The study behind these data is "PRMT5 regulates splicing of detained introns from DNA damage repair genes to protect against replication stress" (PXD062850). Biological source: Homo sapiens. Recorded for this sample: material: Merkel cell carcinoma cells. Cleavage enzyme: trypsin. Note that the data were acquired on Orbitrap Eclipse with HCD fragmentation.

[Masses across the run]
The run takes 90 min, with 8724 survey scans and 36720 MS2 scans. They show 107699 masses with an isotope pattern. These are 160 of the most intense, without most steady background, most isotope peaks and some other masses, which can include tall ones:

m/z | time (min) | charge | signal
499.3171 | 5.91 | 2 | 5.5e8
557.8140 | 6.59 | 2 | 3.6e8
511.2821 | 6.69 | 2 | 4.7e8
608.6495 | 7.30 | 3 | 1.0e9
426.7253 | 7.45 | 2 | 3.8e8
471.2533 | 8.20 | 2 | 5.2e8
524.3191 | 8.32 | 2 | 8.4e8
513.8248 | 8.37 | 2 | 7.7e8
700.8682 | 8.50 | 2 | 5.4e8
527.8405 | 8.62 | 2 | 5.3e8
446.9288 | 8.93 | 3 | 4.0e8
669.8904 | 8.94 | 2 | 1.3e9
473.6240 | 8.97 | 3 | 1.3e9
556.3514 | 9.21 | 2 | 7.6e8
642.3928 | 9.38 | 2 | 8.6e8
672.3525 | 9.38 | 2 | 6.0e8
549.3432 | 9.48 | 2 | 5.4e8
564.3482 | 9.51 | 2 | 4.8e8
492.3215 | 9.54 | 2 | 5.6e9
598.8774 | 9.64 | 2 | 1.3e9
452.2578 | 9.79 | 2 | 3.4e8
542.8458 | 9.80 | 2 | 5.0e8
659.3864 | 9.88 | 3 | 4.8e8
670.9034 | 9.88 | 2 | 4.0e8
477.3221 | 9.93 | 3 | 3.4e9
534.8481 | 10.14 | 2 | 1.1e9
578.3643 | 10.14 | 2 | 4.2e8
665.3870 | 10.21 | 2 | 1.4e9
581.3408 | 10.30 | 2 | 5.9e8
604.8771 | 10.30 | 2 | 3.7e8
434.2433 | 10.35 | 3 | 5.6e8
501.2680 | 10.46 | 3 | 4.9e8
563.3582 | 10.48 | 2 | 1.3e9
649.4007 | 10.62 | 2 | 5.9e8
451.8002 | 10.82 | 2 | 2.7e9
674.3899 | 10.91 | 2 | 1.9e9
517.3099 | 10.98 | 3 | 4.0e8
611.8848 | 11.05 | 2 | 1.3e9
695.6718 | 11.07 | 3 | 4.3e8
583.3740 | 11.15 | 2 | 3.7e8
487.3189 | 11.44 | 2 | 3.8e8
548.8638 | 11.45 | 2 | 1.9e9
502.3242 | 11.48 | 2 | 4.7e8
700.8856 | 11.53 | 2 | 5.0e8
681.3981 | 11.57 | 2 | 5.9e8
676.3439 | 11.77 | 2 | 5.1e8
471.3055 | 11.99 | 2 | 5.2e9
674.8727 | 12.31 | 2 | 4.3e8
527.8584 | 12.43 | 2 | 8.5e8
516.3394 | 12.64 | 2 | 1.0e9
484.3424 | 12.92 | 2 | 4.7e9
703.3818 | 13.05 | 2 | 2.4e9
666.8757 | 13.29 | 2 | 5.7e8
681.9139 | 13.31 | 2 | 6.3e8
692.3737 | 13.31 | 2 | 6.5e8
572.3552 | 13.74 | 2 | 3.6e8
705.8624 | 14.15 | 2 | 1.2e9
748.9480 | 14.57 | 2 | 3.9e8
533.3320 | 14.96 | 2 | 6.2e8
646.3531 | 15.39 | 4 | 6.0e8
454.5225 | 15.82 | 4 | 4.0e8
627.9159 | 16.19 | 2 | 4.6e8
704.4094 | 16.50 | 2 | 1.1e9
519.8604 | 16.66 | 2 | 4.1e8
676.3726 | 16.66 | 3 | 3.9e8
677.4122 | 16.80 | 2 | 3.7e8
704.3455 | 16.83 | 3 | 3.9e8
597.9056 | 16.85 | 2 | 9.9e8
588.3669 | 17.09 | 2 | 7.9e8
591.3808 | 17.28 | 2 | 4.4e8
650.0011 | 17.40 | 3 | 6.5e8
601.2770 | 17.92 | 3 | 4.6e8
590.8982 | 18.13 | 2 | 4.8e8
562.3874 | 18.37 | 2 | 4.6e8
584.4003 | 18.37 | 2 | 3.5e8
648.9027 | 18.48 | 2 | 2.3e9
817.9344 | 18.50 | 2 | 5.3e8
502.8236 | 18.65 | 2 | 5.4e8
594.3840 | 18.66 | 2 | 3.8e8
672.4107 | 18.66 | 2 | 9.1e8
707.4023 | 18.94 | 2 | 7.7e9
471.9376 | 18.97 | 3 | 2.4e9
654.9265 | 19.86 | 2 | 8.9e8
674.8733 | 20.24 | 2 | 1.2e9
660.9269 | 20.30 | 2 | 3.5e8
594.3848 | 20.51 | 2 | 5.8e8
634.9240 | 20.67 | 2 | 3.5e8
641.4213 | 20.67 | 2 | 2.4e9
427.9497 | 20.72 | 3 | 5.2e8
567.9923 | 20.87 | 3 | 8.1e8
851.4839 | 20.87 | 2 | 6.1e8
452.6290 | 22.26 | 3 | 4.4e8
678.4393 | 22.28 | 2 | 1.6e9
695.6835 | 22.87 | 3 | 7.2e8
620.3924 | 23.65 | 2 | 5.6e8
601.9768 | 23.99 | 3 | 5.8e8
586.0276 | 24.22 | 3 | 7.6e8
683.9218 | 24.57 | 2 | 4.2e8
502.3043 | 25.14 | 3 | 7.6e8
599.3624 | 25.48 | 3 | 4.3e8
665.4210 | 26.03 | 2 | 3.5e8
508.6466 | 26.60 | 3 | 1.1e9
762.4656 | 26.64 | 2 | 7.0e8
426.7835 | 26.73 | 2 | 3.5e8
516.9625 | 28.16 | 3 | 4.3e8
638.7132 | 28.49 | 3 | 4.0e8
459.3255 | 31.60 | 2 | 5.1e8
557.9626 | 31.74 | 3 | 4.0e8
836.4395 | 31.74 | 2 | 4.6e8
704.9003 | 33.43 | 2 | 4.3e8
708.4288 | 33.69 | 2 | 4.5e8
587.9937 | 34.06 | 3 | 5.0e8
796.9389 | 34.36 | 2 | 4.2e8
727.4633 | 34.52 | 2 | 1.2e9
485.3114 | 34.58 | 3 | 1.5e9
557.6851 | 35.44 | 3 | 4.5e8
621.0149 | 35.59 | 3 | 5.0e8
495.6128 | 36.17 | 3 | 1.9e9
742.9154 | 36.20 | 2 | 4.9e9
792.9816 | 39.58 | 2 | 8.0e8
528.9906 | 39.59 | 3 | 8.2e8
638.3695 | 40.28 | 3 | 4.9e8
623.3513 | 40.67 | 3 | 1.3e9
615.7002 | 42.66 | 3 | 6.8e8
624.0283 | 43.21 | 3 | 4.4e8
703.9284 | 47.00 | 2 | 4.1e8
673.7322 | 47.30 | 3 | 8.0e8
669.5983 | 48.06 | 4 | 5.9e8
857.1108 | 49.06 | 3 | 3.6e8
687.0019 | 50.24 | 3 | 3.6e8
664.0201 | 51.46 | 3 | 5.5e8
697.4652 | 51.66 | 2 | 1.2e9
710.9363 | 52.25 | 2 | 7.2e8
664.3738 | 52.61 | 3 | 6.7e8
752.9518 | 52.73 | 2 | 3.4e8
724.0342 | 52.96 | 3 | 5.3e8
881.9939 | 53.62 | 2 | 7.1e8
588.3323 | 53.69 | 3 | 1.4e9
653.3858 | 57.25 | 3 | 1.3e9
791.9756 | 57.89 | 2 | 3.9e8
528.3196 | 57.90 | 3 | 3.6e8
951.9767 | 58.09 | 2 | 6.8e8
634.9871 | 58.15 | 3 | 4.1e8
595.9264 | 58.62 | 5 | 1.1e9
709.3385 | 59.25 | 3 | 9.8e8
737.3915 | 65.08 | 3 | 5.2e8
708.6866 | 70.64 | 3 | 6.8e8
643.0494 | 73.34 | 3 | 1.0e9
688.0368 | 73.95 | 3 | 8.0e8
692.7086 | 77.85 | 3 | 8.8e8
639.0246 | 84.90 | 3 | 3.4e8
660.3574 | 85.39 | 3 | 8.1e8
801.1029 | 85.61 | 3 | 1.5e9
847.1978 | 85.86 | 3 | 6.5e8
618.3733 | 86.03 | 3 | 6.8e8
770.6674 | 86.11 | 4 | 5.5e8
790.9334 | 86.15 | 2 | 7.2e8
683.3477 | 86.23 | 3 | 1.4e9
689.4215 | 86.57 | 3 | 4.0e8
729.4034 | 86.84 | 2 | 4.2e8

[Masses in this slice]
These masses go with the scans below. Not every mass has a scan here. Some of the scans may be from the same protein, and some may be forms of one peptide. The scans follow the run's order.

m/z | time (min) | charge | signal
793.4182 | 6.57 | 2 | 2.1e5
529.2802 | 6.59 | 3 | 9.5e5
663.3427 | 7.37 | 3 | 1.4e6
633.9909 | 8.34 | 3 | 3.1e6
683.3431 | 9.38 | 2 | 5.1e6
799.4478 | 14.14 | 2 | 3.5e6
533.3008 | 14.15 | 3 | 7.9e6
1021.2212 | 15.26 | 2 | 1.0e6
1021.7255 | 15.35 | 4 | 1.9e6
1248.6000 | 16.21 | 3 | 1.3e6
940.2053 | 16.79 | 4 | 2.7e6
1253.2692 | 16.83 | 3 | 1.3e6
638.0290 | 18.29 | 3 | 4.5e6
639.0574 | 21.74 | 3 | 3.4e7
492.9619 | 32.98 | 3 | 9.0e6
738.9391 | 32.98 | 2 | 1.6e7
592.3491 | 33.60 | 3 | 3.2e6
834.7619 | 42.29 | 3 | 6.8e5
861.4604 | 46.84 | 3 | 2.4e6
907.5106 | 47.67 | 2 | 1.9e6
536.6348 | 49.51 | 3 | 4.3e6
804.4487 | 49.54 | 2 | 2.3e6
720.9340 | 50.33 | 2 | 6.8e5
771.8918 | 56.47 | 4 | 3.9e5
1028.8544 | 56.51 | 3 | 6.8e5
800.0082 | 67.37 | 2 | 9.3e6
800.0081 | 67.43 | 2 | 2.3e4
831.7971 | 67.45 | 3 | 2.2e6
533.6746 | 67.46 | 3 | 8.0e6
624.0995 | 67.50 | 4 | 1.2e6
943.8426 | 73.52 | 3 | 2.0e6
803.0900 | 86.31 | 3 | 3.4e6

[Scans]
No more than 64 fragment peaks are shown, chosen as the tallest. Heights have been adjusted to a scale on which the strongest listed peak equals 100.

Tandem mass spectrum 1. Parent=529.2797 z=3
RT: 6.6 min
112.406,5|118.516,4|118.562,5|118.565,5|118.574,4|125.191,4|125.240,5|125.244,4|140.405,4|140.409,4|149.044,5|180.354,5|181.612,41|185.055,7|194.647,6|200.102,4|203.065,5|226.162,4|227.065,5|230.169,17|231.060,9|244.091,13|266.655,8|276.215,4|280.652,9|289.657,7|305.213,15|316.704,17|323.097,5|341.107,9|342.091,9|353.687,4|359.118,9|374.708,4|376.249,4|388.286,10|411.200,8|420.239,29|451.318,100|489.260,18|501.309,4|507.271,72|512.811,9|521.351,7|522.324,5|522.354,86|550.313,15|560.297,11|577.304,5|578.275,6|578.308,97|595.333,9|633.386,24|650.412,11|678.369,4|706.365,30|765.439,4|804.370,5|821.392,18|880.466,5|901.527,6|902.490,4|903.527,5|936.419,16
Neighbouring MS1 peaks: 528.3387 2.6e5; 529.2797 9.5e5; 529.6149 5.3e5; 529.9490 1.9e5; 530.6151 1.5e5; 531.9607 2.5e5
Suggested sequence: (tmtpro)-DSAQDDQAK(tmtpro)
Match confidence: 99%
Protein: Protein flightless-1 homolog (FLII, Q13045)
What each peak is:
int. AQ: 200.102
int. DD-CO: 203.065
y1 2+: 226.162
int. DD: 231.060
int. QD: 244.091
cleaved tag: 305.213
int. QDD: 359.118
y4-NH3 2+: 374.708
b1: 420.239
y1: 451.318
b2-H2O: 489.260
b2: 507.271
y2: 522.354
a3: 550.313
b3-H2O: 560.297
b3: 578.308
y3-NH3: 633.386
y3: 650.412
a4: 678.369
b4: 706.365
y4: 765.439
b5-NH3: 804.370
b5: 821.392
y5: 880.466
b6: 936.419

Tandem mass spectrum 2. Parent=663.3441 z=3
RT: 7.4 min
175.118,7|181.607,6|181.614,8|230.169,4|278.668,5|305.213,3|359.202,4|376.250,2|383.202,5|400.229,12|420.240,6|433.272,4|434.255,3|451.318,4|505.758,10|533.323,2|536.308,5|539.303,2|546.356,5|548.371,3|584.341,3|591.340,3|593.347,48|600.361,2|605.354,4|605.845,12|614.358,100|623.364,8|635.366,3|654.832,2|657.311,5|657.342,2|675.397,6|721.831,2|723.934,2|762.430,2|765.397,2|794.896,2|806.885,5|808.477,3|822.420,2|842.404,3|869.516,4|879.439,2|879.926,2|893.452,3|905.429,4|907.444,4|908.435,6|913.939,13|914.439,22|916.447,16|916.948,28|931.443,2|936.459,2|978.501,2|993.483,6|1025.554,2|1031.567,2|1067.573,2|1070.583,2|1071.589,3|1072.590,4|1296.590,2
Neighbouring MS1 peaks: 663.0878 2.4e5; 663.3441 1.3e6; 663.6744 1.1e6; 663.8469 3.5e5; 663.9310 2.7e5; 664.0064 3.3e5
Suggested sequence: (tmtpro)-AGLESSEGGGGPERPGAR
Match confidence: 90%
Protein: Stearoyl-CoA desaturase 5 (SCD5, Q86SK9)
What each peak is:
y1: 175.118
y5 2+: 278.668
cleaved tag: 305.213
b1: 376.250
y4-NH3: 383.202
y4: 400.229
b2: 433.272
y11 2+: 505.758
y5-NH3: 539.303
b3: 546.356
y14 2+: 657.311
p-H2O 3+: 657.342
b4: 675.397
y15 2+: 721.831
b5: 762.430
y7-NH3: 765.397
b14 2+: 794.896
y17 2+: 806.885
y8-NH3: 822.420
y9-NH3: 879.439
b17 2+: 907.444
y10-NH3: 936.459
b7: 978.501
y11-NH3: 993.483
y14-NH3: 1296.590

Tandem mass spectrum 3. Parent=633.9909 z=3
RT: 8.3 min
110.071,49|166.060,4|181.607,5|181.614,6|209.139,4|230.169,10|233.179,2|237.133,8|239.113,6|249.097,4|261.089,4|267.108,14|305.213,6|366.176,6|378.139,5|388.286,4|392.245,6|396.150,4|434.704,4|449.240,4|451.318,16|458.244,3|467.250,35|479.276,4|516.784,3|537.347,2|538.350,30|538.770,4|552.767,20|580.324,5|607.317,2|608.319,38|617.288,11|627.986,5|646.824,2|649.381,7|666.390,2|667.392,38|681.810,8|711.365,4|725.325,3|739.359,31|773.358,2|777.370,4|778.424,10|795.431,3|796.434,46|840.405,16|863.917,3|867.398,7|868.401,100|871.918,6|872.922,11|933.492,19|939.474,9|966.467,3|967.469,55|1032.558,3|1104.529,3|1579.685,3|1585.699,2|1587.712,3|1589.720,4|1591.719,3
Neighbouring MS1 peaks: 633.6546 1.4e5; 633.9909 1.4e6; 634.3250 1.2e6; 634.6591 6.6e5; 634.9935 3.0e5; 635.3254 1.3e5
Suggested sequence: (tmtpro)-SSEMEVHEESK(tmtpro)
Match confidence: 99%
Protein: Phosphatase and actin regulator 4 (PHACTR4, Q8IZ21)
What each peak is:
immonium H: 110.071
int. VH-CO: 209.139
int. VH: 237.133
int. HE-CO: 239.113
int. HE-H2O: 249.097
int. EM: 261.089
int. HE: 267.108
cleaved tag: 305.213
int. EVH: 366.176
int. HEE-H2O: 378.139
b1: 392.245
int. HEE: 396.150
y1: 451.318
y5-H2O 2+: 458.244
y5 2+: 467.250
b2: 479.276
y6 2+: 516.784
y2: 538.350
b7 2+: 552.767
a3: 580.324
b3: 608.319
b8 2+: 617.288
p-H2O 3+: 627.986
y8 2+: 646.824
y3-H2O: 649.381
y3: 667.392
b9 2+: 681.810
a4: 711.365
b10 2+: 725.325
b4: 739.359
y4-H2O: 778.424
y4: 796.434
a5: 840.405
b5: 868.401
y5: 933.492
a6: 939.474
b6: 967.469
y6: 1032.558
b7: 1104.529

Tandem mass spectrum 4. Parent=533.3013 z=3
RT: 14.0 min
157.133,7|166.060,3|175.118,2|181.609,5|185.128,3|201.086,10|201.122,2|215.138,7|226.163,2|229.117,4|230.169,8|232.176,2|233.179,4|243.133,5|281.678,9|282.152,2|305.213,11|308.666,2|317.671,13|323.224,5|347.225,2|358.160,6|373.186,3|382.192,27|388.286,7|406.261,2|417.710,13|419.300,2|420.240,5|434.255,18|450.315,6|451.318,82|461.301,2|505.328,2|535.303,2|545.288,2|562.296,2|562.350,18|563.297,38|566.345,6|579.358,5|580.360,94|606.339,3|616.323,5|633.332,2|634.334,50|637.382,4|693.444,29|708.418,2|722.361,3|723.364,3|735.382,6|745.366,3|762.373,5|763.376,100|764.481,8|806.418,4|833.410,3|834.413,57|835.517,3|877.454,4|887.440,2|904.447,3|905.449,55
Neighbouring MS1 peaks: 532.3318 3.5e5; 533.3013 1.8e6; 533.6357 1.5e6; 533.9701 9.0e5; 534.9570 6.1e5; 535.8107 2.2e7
Suggested sequence: (tmtpro)-EEAEAALEK(tmtpro)
Match confidence: 99%
Protein: Regulator of microtubule dynamics protein 3 (RMDN3, Q96TC7)
What each peak is:
int. AL-CO: 157.133
int. AL: 185.128
int. EA: 201.086
int. LE-CO: 215.138
y1 2+: 226.163
int. LE: 243.133
y2-H2O 2+: 281.678
cleaved tag: 305.213
y3 2+: 347.225
a1: 406.261
b1: 434.255
y1: 451.318
a2: 535.303
b2-H2O: 545.288
y2-H2O: 562.350
b2: 563.297
y2: 580.360
a3: 606.339
b3-H2O: 616.323
b3: 634.334
y3: 693.444
a4: 735.382
b4-H2O: 745.366
b4: 763.376
y4: 764.481
a5: 806.418
b5: 834.413
y5: 835.517
a6: 877.454
b6-H2O: 887.440
b6: 905.449

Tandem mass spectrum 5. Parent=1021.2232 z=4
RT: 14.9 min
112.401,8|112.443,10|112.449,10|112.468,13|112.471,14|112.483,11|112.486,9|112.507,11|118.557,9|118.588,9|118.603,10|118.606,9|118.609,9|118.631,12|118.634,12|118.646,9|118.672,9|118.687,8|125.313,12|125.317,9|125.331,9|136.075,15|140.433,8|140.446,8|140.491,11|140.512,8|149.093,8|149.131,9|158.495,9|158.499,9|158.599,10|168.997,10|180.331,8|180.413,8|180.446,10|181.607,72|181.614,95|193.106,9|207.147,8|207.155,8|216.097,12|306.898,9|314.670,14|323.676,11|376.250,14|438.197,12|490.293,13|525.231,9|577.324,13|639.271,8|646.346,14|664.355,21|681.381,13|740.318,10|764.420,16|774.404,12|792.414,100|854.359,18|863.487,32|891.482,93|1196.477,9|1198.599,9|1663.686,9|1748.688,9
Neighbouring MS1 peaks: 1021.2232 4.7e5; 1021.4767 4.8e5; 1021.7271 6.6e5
Suggested sequence: (tmtpro)-ANSSQVPPNESNTNSEGSYTNASTNSTSVTSSTATVVS
Match confidence: 60%
Protein: Recombining binding protein suppressor of hairless (RBPJ, Q06330), if the peptide is right
What each peak is:
immonium Y: 136.075
b1: 376.250
int. PPNE: 438.197
b2: 490.293
int. PPNES: 525.231
b3: 577.324
int. PPNESN: 639.271
b4-H2O: 646.346
b4: 664.355
a5: 764.420
b5-H2O: 774.404
b5: 792.414
a6: 863.487
b6: 891.482

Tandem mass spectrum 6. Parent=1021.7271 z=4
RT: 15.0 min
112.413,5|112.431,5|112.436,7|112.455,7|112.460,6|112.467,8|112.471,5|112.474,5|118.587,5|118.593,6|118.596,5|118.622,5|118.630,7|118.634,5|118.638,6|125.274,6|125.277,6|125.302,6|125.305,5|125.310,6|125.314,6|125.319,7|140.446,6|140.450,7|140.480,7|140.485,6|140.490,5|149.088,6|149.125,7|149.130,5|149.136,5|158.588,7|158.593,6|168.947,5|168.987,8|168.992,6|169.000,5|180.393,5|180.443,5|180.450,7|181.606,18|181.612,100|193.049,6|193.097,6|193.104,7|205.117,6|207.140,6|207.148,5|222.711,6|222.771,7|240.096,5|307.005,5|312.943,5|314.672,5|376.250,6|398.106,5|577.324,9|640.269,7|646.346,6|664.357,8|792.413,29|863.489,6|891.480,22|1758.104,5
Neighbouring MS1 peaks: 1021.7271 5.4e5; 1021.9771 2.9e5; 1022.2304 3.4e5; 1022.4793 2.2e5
Suggested sequence: (tmtpro)-ANSSQVPPNESNTNSEGSYTNASTNSTSVTSSTATVVS with an M+2 precursor
Match confidence: 55%
Protein: Recombining binding protein suppressor of hairless (RBPJ, Q06330), if the peptide is right
What each peak is:
y2: 205.117
b1: 376.250
b3: 577.324
b4-H2O: 646.346
b4: 664.357
b5: 792.413
a6: 863.489
b6: 891.480

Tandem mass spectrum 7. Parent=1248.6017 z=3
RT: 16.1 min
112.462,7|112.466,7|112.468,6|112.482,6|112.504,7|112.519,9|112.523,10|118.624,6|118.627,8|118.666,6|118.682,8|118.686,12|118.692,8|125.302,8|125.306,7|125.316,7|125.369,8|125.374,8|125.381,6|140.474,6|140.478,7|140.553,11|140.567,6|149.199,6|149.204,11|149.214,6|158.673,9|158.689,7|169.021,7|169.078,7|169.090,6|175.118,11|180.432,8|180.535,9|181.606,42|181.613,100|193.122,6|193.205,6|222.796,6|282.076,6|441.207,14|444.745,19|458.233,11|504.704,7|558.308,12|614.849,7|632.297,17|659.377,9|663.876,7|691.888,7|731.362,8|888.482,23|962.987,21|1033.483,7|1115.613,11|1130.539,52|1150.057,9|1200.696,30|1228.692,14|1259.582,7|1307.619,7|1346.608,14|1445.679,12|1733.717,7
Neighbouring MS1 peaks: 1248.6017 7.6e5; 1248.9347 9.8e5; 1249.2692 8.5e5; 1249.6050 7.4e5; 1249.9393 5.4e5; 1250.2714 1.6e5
Suggested sequence: (tmtpro)-SAGRPDAVGLPGPGGSEDTASDVSEPSGSAVSSPGER
Match confidence: 90%
Protein: Isoform LCRMP-1 of Dihydropyrimidinase-related protein 1 (CRMP1, Q14194-2)
What each peak is:
y1: 175.118
y4-NH3: 441.207
b6 2+: 444.745
y4: 458.233
b9 2+: 558.308
b10 2+: 614.849
y6: 632.297
b4-NH3: 659.377
b12 2+: 691.888
y7: 731.362
b6: 888.482
b18 2+: 962.987
y11: 1033.483
b9: 1115.613
y12: 1130.539
b22 2+: 1150.057
a10: 1200.696
b10: 1228.692
y13: 1259.582
b25 2+: 1307.619
y14: 1346.608
y15: 1445.679

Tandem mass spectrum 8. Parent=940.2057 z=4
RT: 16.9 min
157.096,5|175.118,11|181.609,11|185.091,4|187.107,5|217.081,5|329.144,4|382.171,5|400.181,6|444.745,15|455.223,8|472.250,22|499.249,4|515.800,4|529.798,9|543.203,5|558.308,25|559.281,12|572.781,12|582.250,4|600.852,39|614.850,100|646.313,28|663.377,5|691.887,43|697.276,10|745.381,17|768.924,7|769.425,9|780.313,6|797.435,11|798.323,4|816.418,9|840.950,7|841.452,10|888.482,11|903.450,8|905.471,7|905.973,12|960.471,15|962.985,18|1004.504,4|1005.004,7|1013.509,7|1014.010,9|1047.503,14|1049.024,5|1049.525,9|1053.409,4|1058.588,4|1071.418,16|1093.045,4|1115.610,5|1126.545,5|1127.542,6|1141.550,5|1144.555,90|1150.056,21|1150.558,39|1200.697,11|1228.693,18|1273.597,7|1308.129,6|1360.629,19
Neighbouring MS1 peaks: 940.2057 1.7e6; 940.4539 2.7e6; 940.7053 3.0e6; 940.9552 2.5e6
Relative to scan 7, the neutral mass is about 14.01 Da heavier. Shared peaks include scan 7's b9, b9 2+, b10, b10 2+, b12 2+, b18 2+, b22 2+ and y1. Moved by the same mass: that scan's y4 to 472.250, y6 to 646.313, y7 to 745.381, y11 to 1047.503, y12 to 1144.555.
Suggested sequence: (tmtpro)-SAGRPDAVGLPGPGGSEDTASDVSEPSGSAVSSPGE(me)R
Match confidence: 85%
Protein: Isoform LCRMP-1 of Dihydropyrimidinase-related protein 1 (CRMP1, Q14194-2)
What each peak is:
int. VG: 157.096
y1: 175.118
int. PS: 185.091
int. VS: 187.107
int. SE: 217.081
int. PSGS: 329.144
int. PSGSA: 400.181
b6 2+: 444.745
y4-NH3: 455.223
y4: 472.250
int. PSGSAV: 499.249
b8 2+: 529.798
int. PGGSED: 543.203
b9 2+: 558.308
y5: 559.281
y12 2+: 572.781
b10 2+: 614.850
y6: 646.313
b11 2+: 663.377
b12 2+: 691.887
y7: 745.381
b14 2+: 768.924
b14 2+ 13C: 769.425
b15 2+: 797.435
y8: 816.418
b16 2+: 840.950
b16 2+ 13C: 841.452
b6: 888.482
y9: 903.450
b17 2+: 905.471
b17 2+ 13C: 905.973
y10: 960.471
b18 2+: 962.985
b19-H2O 2+: 1004.504
b19-H2O 2+ 13C: 1005.004
b19 2+: 1013.509
b19 2+ 13C: 1014.010
y11: 1047.503
b20 2+: 1049.024
b20 2+ 13C: 1049.525
b8: 1058.588
b9: 1115.610
y12-H2O: 1126.545
y12-H2O 13C: 1127.542
b22-NH3 2+: 1141.550
y12: 1144.555
b22 2+: 1150.056
b22 2+ 13C: 1150.558
a10: 1200.697
b10: 1228.693
y13: 1273.597
y14: 1360.629

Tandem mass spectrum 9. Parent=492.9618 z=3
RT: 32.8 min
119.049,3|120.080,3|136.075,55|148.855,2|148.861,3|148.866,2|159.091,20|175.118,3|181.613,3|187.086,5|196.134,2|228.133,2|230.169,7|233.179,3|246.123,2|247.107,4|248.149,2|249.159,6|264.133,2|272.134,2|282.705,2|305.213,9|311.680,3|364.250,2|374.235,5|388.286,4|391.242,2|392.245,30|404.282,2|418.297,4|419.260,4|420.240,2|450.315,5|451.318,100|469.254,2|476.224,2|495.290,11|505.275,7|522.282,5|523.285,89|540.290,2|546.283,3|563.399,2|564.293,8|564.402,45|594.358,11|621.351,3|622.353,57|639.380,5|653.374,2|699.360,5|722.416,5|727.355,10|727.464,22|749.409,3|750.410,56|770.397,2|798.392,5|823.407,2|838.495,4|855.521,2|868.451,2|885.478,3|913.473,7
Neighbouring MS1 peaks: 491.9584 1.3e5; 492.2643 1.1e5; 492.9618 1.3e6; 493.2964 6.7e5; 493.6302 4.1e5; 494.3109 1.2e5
Suggested sequence: (tmtpro)-SMVQYLK(tmtpro)
Match confidence: 99%
Protein: Isoamyl acetate-hydrolyzing esterase 1 homolog (IAH1, Q2TAA2)
What each peak is:
immonium Y: 136.075
int. VQ: 228.133
y2 2+: 282.705
cleaved tag: 305.213
a1: 364.250
b1: 392.245
y1: 451.318
a2: 495.290
b2-H2O: 505.275
b2: 523.285
y2: 564.402
a3: 594.358
b3: 622.353
a4: 722.416
y3: 727.464
b4: 750.410
y4-NH3: 838.495
y4: 855.521
a5: 885.478
b5: 913.473

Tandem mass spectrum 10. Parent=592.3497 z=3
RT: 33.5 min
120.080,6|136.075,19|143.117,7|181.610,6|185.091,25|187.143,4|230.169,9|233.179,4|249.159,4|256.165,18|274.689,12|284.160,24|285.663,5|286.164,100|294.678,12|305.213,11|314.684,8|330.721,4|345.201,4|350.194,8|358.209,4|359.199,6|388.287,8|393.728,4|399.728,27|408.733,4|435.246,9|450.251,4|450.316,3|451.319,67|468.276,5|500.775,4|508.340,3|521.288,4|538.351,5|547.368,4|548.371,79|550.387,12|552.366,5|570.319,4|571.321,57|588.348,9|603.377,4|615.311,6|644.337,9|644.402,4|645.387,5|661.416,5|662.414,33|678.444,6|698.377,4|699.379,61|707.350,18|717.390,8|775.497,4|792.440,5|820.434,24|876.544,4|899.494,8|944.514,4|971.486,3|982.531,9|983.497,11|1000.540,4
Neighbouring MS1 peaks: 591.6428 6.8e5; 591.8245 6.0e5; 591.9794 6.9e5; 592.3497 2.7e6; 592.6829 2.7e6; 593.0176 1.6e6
Suggested sequence: (tmtpro)-TDEGIYLQVK(tmtpro) with an M+1 precursor
Match confidence: 90%
Protein: Protein TASOR 2 (TASOR2, Q5VWN6)
What each peak is:
immonium Y: 136.075
cleaved tag: 305.213
y1: 451.319
b2: 521.288
y2: 550.387
y3-NH3: 661.416
y3-NH3 13C: 662.414
y3: 678.444
b4: 707.350
a5: 792.440
b5: 820.434
b6: 983.497

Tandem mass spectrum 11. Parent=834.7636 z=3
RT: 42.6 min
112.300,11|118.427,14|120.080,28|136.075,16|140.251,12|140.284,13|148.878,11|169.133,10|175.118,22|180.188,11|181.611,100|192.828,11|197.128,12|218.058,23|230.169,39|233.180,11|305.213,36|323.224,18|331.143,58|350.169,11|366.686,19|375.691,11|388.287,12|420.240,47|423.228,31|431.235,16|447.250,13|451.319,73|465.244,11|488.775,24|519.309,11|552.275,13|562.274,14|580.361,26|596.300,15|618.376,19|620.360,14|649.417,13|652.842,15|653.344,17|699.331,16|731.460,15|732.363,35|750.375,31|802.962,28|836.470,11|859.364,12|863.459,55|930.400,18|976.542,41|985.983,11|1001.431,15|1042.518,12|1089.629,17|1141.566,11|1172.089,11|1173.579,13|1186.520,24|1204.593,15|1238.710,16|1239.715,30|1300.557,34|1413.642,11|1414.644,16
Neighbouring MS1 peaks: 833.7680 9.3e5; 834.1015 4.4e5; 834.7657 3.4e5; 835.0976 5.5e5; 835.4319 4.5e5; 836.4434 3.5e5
Suggested sequence: (tmtpro)-C(cam)SPTLLLLNGQAAC(cam)HMAQGR
Match confidence: 99%
Protein: Coatomer subunit epsilon (COPE, O14579)
What each peak is:
y1: 175.118
cleaved tag: 305.213
int. MAQ: 331.143
y6 2+: 350.169
y4: 431.235
b1: 465.244
b2: 552.275
y5: 562.274
y6: 699.331
b4-H2O: 732.363
b4: 750.375
y7: 859.364
b5: 863.459
y8: 930.400
b6: 976.542
y9: 1001.431
b7: 1089.629
y11: 1186.520
y12: 1300.557
y13: 1413.642
y13 13C: 1414.644

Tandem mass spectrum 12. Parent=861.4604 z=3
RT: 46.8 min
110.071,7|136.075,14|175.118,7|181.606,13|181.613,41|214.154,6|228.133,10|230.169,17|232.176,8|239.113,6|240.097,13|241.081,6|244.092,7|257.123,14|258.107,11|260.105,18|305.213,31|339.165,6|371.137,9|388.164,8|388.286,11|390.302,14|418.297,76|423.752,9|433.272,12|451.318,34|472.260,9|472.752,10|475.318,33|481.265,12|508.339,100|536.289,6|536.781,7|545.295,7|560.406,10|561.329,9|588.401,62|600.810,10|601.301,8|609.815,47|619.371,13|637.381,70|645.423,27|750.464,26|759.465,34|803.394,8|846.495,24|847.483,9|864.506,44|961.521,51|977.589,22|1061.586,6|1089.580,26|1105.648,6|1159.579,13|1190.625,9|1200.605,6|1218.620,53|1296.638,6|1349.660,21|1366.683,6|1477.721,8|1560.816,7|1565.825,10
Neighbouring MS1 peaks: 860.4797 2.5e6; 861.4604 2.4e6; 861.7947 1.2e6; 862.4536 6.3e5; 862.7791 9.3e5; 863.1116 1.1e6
Suggested sequence: (tmtpro)-IGIGNSDQEMQQLNLEGK(tmtpro)
Match confidence: 99%
Protein: Recombining binding protein suppressor of hairless (RBPJ, Q06330)
What each peak is:
int. LN: 228.133
int. QE-H2O: 240.097
int. DQ: 244.092
int. QQ: 257.123
int. QE: 258.107
int. MQ: 260.105
cleaved tag: 305.213
int. MQQ: 388.164
a1: 390.302
b1: 418.297
y5-H2O 2+: 423.752
y1: 451.318
b2: 475.318
y2: 508.339
a3: 560.406
b3: 588.401
y3-H2O: 619.371
y3: 637.381
b4: 645.423
y4: 750.464
b5: 759.465
b6: 846.495
y5-NH3: 847.483
y5: 864.506
b7: 961.521
y6: 977.589
a8: 1061.586
b8: 1089.580
y7: 1105.648
a9: 1190.625
b9-H2O: 1200.605
b9: 1218.620
b10: 1349.660
b11: 1477.721

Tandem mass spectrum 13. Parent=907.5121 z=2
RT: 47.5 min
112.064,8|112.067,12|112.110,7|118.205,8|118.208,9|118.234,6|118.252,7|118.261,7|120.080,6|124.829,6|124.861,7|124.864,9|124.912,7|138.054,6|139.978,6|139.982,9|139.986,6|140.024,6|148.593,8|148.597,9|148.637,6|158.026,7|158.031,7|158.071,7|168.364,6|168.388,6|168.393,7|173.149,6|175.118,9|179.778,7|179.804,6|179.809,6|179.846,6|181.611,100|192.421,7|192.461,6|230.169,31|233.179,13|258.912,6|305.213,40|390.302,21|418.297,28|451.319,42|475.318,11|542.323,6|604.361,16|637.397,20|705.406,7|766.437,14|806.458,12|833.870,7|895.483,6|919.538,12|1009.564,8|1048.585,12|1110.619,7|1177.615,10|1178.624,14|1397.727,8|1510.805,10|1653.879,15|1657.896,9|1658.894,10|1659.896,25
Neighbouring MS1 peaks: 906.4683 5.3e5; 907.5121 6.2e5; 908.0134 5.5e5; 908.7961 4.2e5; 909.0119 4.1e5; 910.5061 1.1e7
Suggested sequence: (tmtpro)-LGETTLEEWK(tmtpro)
Match confidence: 99%
Protein: TRPM8 channel-associated factor 1 (TCAF1, Q9Y4C2)
What each peak is:
cleaved tag: 305.213
a1: 390.302
b1: 418.297
y1: 451.319
b2: 475.318
b3: 604.361
y2: 637.397
b4: 705.406
y3: 766.437
b5: 806.458
y4: 895.483
b6: 919.538
b7: 1048.585
b8: 1177.615
b8 13C: 1178.624

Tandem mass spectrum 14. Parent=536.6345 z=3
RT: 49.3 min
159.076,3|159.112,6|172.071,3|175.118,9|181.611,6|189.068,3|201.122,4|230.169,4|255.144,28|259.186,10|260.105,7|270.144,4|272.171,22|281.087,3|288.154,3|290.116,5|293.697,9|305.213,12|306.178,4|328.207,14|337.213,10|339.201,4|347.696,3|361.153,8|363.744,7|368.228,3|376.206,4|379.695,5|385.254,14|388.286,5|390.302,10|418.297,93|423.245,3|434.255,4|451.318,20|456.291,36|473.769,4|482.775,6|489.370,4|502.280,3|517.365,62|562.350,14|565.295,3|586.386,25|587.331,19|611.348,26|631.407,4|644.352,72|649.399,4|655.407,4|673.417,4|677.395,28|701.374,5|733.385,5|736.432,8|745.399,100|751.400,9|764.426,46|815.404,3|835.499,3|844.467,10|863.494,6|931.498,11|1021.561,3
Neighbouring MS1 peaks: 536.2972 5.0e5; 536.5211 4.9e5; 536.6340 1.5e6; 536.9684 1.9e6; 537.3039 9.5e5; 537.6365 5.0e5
Suggested sequence: (tmtpro)-LVC(cam)SVTGMALPR
Match confidence: 99%
Protein: Recombining binding protein suppressor of hairless (RBPJ, Q06330)
What each peak is:
int. TG: 159.076
y1: 175.118
int. GM: 189.068
int. VT: 201.122
y2-NH3: 255.144
int. VC(cam): 260.105
int. SVT-H2O: 270.144
y2: 272.171
int. SVT: 288.154
int. TGM: 290.116
cleaved tag: 305.213
int. TGMA: 361.153
y3-NH3: 368.228
y3: 385.254
a1: 390.302
b1: 418.297
y4: 456.291
a2: 489.370
b2: 517.365
y5: 587.331
y6: 644.352
a3: 649.399
b3: 677.395
a4: 736.432
y7: 745.399
b4: 764.426
a5: 835.499
y8: 844.467
b5: 863.494
y9: 931.498
b7: 1021.561

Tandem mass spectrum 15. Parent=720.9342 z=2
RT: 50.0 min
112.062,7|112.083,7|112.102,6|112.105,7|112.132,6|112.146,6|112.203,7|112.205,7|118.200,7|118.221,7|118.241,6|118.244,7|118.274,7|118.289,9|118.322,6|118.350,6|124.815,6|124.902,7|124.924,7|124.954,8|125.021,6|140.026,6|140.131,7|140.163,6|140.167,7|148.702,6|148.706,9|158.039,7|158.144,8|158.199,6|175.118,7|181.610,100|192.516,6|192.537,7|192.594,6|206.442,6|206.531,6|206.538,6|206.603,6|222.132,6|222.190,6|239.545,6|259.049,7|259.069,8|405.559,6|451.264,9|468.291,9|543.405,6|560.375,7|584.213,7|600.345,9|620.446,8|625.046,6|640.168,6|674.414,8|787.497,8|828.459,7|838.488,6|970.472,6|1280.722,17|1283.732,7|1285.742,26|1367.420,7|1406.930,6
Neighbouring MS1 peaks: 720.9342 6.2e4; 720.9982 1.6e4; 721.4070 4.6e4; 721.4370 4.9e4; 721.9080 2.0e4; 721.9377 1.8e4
Suggested sequence: (tmtpro)-ANIALWPPVR
Match confidence: 90%
Protein: TRPM8 channel-associated factor 1 (TCAF1, Q9Y4C2)
What each peak is:
y1: 175.118
y4-NH3: 451.264
y4: 468.291
b4: 674.414
b5: 787.497
y7: 838.488

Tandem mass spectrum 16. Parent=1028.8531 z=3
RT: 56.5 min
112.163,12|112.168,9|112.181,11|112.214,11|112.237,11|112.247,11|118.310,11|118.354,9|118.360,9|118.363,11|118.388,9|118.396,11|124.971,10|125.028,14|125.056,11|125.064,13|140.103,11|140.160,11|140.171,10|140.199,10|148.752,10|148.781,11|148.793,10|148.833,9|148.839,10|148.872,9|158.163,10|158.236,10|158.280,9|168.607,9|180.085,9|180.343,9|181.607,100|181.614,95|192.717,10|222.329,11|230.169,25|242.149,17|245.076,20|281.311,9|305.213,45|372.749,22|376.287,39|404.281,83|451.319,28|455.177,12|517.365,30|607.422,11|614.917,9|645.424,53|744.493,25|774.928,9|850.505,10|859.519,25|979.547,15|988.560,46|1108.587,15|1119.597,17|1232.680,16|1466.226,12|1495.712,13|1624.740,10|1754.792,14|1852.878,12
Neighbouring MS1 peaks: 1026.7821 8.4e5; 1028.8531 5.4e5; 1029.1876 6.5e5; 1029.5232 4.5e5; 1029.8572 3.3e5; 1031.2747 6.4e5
Suggested sequence: (tmtpro)-VIQVDEMIVEEEEEEENERK(tmtpro)
Match confidence: 99%
Protein: Borealin (CDCA8, Q53HL2)
What each peak is:
cleaved tag: 305.213
a1: 376.287
b1: 404.281
y1: 451.319
b2: 517.365
y2: 607.422
b3: 645.424
b4: 744.493
y4: 850.505
b5: 859.519
y5: 979.547
b6: 988.560
y6: 1108.587
b7: 1119.597
b8: 1232.680
y9: 1495.712
y12: 1852.878

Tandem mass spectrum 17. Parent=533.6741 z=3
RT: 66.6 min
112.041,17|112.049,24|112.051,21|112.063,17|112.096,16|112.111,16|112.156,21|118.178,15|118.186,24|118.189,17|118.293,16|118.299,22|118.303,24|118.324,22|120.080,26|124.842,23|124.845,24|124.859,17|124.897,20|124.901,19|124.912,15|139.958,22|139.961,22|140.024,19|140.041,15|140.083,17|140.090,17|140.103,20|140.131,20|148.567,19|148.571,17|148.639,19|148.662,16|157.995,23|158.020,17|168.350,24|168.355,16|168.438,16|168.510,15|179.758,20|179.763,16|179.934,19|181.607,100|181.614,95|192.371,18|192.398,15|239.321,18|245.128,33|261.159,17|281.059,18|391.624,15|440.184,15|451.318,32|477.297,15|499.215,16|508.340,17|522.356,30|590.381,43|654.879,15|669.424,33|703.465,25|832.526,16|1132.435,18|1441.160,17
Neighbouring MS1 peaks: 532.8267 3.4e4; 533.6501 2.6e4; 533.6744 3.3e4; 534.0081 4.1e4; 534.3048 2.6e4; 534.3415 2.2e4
Suggested sequence: (tmtpro)-TALLQVFAK(tmtpro)
Match confidence: 90%
Protein: Rho-related GTP-binding protein RhoN (RND2, P52198)
What each peak is:
immonium F: 120.080
y1: 451.318
b2: 477.297
y2: 522.356
b3: 590.381
y3: 669.424
b4: 703.465

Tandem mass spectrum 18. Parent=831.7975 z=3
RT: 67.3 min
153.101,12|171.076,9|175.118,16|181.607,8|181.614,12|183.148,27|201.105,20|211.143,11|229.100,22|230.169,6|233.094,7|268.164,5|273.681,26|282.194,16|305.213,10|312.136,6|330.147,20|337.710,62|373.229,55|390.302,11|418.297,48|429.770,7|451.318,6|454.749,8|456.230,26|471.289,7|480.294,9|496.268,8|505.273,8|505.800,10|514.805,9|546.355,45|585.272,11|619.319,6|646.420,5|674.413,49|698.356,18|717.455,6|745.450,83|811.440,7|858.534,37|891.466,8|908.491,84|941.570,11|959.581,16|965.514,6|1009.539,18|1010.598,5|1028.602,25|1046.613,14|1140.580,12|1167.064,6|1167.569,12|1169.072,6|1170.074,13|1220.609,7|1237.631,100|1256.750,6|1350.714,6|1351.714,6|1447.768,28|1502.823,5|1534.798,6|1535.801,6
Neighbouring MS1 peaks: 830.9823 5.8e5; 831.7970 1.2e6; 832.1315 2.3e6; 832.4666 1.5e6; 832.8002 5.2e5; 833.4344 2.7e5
Suggested sequence: (tmtpro)-IQQALTSPLPMTPILEGSHR
Match confidence: 99%
Protein: Phosphatase and actin regulator 4 (PHACTR4, Q8IZ21)
What each peak is:
y1: 175.118
int. PL-CO: 183.148
int. PM-CO: 201.105
int. PL: 211.143
int. PM: 229.100
int. MT: 233.094
cleaved tag: 305.213
int. PMT-H2O: 312.136
int. PMT: 330.147
a1: 390.302
b1: 418.297
y8 2+: 454.749
y4: 456.230
y9-H2O 2+: 496.268
y9 2+: 505.273
b2: 546.355
y5: 585.272
y11 2+: 619.319
a3: 646.420
b3: 674.413
y6: 698.356
a4: 717.455
b4: 745.450
y7: 811.440
b5: 858.534
y8-NH3: 891.466
y8: 908.491
b6-H2O: 941.570
b6: 959.581
y18-H2O 2+: 965.514
y9: 1009.539
b7-H2O: 1028.602
b7: 1046.613
y10: 1140.580
y11-NH3: 1220.609
y11: 1237.631
b9: 1256.750
y12: 1350.714
y12 13C: 1351.714
y13: 1447.768
y14: 1534.798
y14 13C: 1535.801

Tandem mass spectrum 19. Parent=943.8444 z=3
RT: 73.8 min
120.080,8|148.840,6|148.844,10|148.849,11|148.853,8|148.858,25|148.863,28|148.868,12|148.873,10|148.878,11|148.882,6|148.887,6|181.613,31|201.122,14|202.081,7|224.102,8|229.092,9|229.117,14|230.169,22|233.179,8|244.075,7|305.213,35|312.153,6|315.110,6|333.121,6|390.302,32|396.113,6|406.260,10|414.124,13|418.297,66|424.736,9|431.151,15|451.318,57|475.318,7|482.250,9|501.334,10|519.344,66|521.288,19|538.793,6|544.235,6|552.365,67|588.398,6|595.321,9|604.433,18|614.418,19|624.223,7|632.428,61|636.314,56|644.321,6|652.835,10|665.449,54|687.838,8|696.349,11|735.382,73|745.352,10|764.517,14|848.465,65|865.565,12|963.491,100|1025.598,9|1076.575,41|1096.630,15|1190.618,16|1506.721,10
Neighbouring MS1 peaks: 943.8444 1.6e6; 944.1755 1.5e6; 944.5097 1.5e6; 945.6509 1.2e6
Suggested sequence: (tmtpro)-TDDVLDLNNSDLIAC(cam)TVITK(tmtpro) with an M+1 precursor
Match confidence: 99%
Protein: Protein CLEC16A (CLEC16A, Q2KHT3)
What each peak is:
int. TV: 201.122
int. NS: 202.081
int. NN: 229.092
int. LD: 229.117
cleaved tag: 305.213
int. AC(cam)T-H2O: 315.110
int. AC(cam)T: 333.121
b1: 406.260
int. NNSD: 431.151
y1: 451.318
b2: 521.288
y2: 552.365
b3: 636.314
y3: 665.449
b4: 735.382
y4: 764.517
b5: 848.465
y5: 865.565
b6: 963.491
y6: 1025.598
b7: 1076.575
y7: 1096.630
b8: 1190.618
b11: 1506.721

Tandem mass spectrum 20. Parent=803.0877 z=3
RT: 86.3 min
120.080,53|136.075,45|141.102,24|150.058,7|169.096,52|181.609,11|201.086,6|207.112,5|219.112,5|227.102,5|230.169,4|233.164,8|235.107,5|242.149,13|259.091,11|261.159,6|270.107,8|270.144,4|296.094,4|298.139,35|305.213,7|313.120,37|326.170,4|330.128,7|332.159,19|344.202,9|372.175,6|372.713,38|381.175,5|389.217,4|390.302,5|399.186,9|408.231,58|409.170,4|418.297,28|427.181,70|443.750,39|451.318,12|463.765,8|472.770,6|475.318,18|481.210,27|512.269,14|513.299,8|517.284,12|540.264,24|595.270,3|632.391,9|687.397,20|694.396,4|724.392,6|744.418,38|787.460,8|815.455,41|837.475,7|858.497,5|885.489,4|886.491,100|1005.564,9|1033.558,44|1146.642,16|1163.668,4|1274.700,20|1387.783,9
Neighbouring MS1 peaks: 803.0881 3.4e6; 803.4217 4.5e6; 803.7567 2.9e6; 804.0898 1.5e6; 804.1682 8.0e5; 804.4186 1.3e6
Suggested sequence: (tmtpro)-LGPDGAAFLQIPAEEIPAYM
Match confidence: 99%
Protein: TRPM8 channel-associated factor 1 (TCAF1, Q9Y4C2)
What each peak is:
immonium F: 120.080
immonium Y: 136.075
int. PA-CO: 141.102
y1: 150.058
int. PA: 169.096
int. AE: 201.086
int. AY-CO: 207.112
int. AF: 219.112
int. FL-CO: 233.164
int. AY: 235.107
int. LQ: 242.149
int. EE: 259.091
int. FL: 261.159
int. GPD: 270.107
int. PAE: 298.139
cleaved tag: 305.213
y2: 313.120
int. AEE: 330.128
int. PAY: 332.159
int. EEI: 372.175
int. FLQ: 389.217
a1: 390.302
b1: 418.297
int. PAEE: 427.181
b2: 475.318
y4: 481.210
int. PAEEI: 540.264
b4: 687.397
b5: 744.418
a6: 787.460
b6: 815.455
a7: 858.497
b7: 886.491
a8: 1005.564
b8: 1033.558
b9: 1146.642
b10: 1274.700
b11: 1387.783

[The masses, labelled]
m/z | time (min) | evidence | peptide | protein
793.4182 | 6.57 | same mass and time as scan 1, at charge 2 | (tmtpro)-DSAQDDQAK(tmtpro) | FLII
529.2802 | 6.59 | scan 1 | (tmtpro)-DSAQDDQAK(tmtpro) | FLII
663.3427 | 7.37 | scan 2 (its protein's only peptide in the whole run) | (tmtpro)-AGLESSEGGGGPERPGAR | SCD5 (rests on one peptide)
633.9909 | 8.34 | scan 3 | (tmtpro)-SSEMEVHEESK(tmtpro) | PHACTR4
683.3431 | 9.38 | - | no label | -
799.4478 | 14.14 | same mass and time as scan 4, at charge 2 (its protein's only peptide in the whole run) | (tmtpro)-EEAEAALEK(tmtpro) | RMDN3 (rests on one peptide)
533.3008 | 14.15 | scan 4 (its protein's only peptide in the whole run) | (tmtpro)-EEAEAALEK(tmtpro) | RMDN3 (rests on one peptide)
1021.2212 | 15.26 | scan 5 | (tmtpro)-ANSSQVPPNESNTNSEGSYTNASTNSTSVTSSTATVVS (uncertain) | RBPJ, if the peptide is right
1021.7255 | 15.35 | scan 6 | (tmtpro)-ANSSQVPPNESNTNSEGSYTNASTNSTSVTSSTATVVS with an M+2 precursor (uncertain) | RBPJ, if the peptide is right
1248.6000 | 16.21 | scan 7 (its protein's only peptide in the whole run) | (tmtpro)-SAGRPDAVGLPGPGGSEDTASDVSEPSGSAVSSPGER | CRMP1 (rests on one peptide)
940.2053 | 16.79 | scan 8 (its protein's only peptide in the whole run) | (tmtpro)-SAGRPDAVGLPGPGGSEDTASDVSEPSGSAVSSPGE(me)R | CRMP1 (rests on one peptide)
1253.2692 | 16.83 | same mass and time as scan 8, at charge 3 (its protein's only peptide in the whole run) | (tmtpro)-SAGRPDAVGLPGPGGSEDTASDVSEPSGSAVSSPGE(me)R | CRMP1 (rests on one peptide)
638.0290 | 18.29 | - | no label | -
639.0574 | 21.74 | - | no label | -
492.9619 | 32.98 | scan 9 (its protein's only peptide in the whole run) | (tmtpro)-SMVQYLK(tmtpro) | IAH1 (rests on one peptide)
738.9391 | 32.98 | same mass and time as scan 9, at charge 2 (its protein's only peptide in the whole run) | (tmtpro)-SMVQYLK(tmtpro) | IAH1 (rests on one peptide)
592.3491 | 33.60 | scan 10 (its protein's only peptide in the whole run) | (tmtpro)-TDEGIYLQVK(tmtpro) with an M+1 precursor | TASOR2 (rests on one peptide)
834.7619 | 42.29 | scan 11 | (tmtpro)-C(cam)SPTLLLLNGQAAC(cam)HMAQGR | COPE
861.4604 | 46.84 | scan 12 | (tmtpro)-IGIGNSDQEMQQLNLEGK(tmtpro) | RBPJ
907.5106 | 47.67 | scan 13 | (tmtpro)-LGETTLEEWK(tmtpro) | TCAF1
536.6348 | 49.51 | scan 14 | (tmtpro)-LVC(cam)SVTGMALPR | RBPJ
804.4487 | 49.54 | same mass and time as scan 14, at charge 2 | (tmtpro)-LVC(cam)SVTGMALPR | RBPJ
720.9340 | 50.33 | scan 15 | (tmtpro)-ANIALWPPVR | TCAF1
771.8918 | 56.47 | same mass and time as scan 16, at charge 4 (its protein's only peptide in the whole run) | (tmtpro)-VIQVDEMIVEEEEEEENERK(tmtpro) | CDCA8 (rests on one peptide)
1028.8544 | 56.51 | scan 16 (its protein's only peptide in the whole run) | (tmtpro)-VIQVDEMIVEEEEEEENERK(tmtpro) | CDCA8 (rests on one peptide)
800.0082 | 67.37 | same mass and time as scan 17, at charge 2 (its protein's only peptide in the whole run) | (tmtpro)-TALLQVFAK(tmtpro) | RND2 (rests on one peptide)
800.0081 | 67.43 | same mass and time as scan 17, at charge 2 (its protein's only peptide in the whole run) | (tmtpro)-TALLQVFAK(tmtpro) | RND2 (rests on one peptide)
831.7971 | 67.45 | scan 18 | (tmtpro)-IQQALTSPLPMTPILEGSHR | PHACTR4
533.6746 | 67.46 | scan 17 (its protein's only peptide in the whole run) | (tmtpro)-TALLQVFAK(tmtpro) | RND2 (rests on one peptide)
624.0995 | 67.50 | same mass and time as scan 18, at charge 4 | (tmtpro)-IQQALTSPLPMTPILEGSHR | PHACTR4
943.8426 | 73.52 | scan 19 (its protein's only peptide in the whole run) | (tmtpro)-TDDVLDLNNSDLIAC(cam)TVITK(tmtpro) with an M+1 precursor | CLEC16A (rests on one peptide)
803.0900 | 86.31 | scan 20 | (tmtpro)-LGPDGAAFLQIPAEEIPAYM | TCAF1

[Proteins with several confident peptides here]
- Scans 3 and 18: 2 peptides of Phosphatase and actin regulator 4 (PHACTR4, Q8IZ21). These scans cover residues 421-440 and 684-694 of its 702 residues.
- Scans 12 and 14: 2 peptides of Recombining binding protein suppressor of hairless (RBPJ, Q06330). These scans cover residues 103-120 and 250-261 of its 500 residues. Scans 5 and 6 may belong here too.
- Scans 13, 15 and 20: 3 peptides of TRPM8 channel-associated factor 1 (TCAF1, Q9Y4C2). These scans cover residues 440-459, 642-651 and 798-807 of its 921 residues.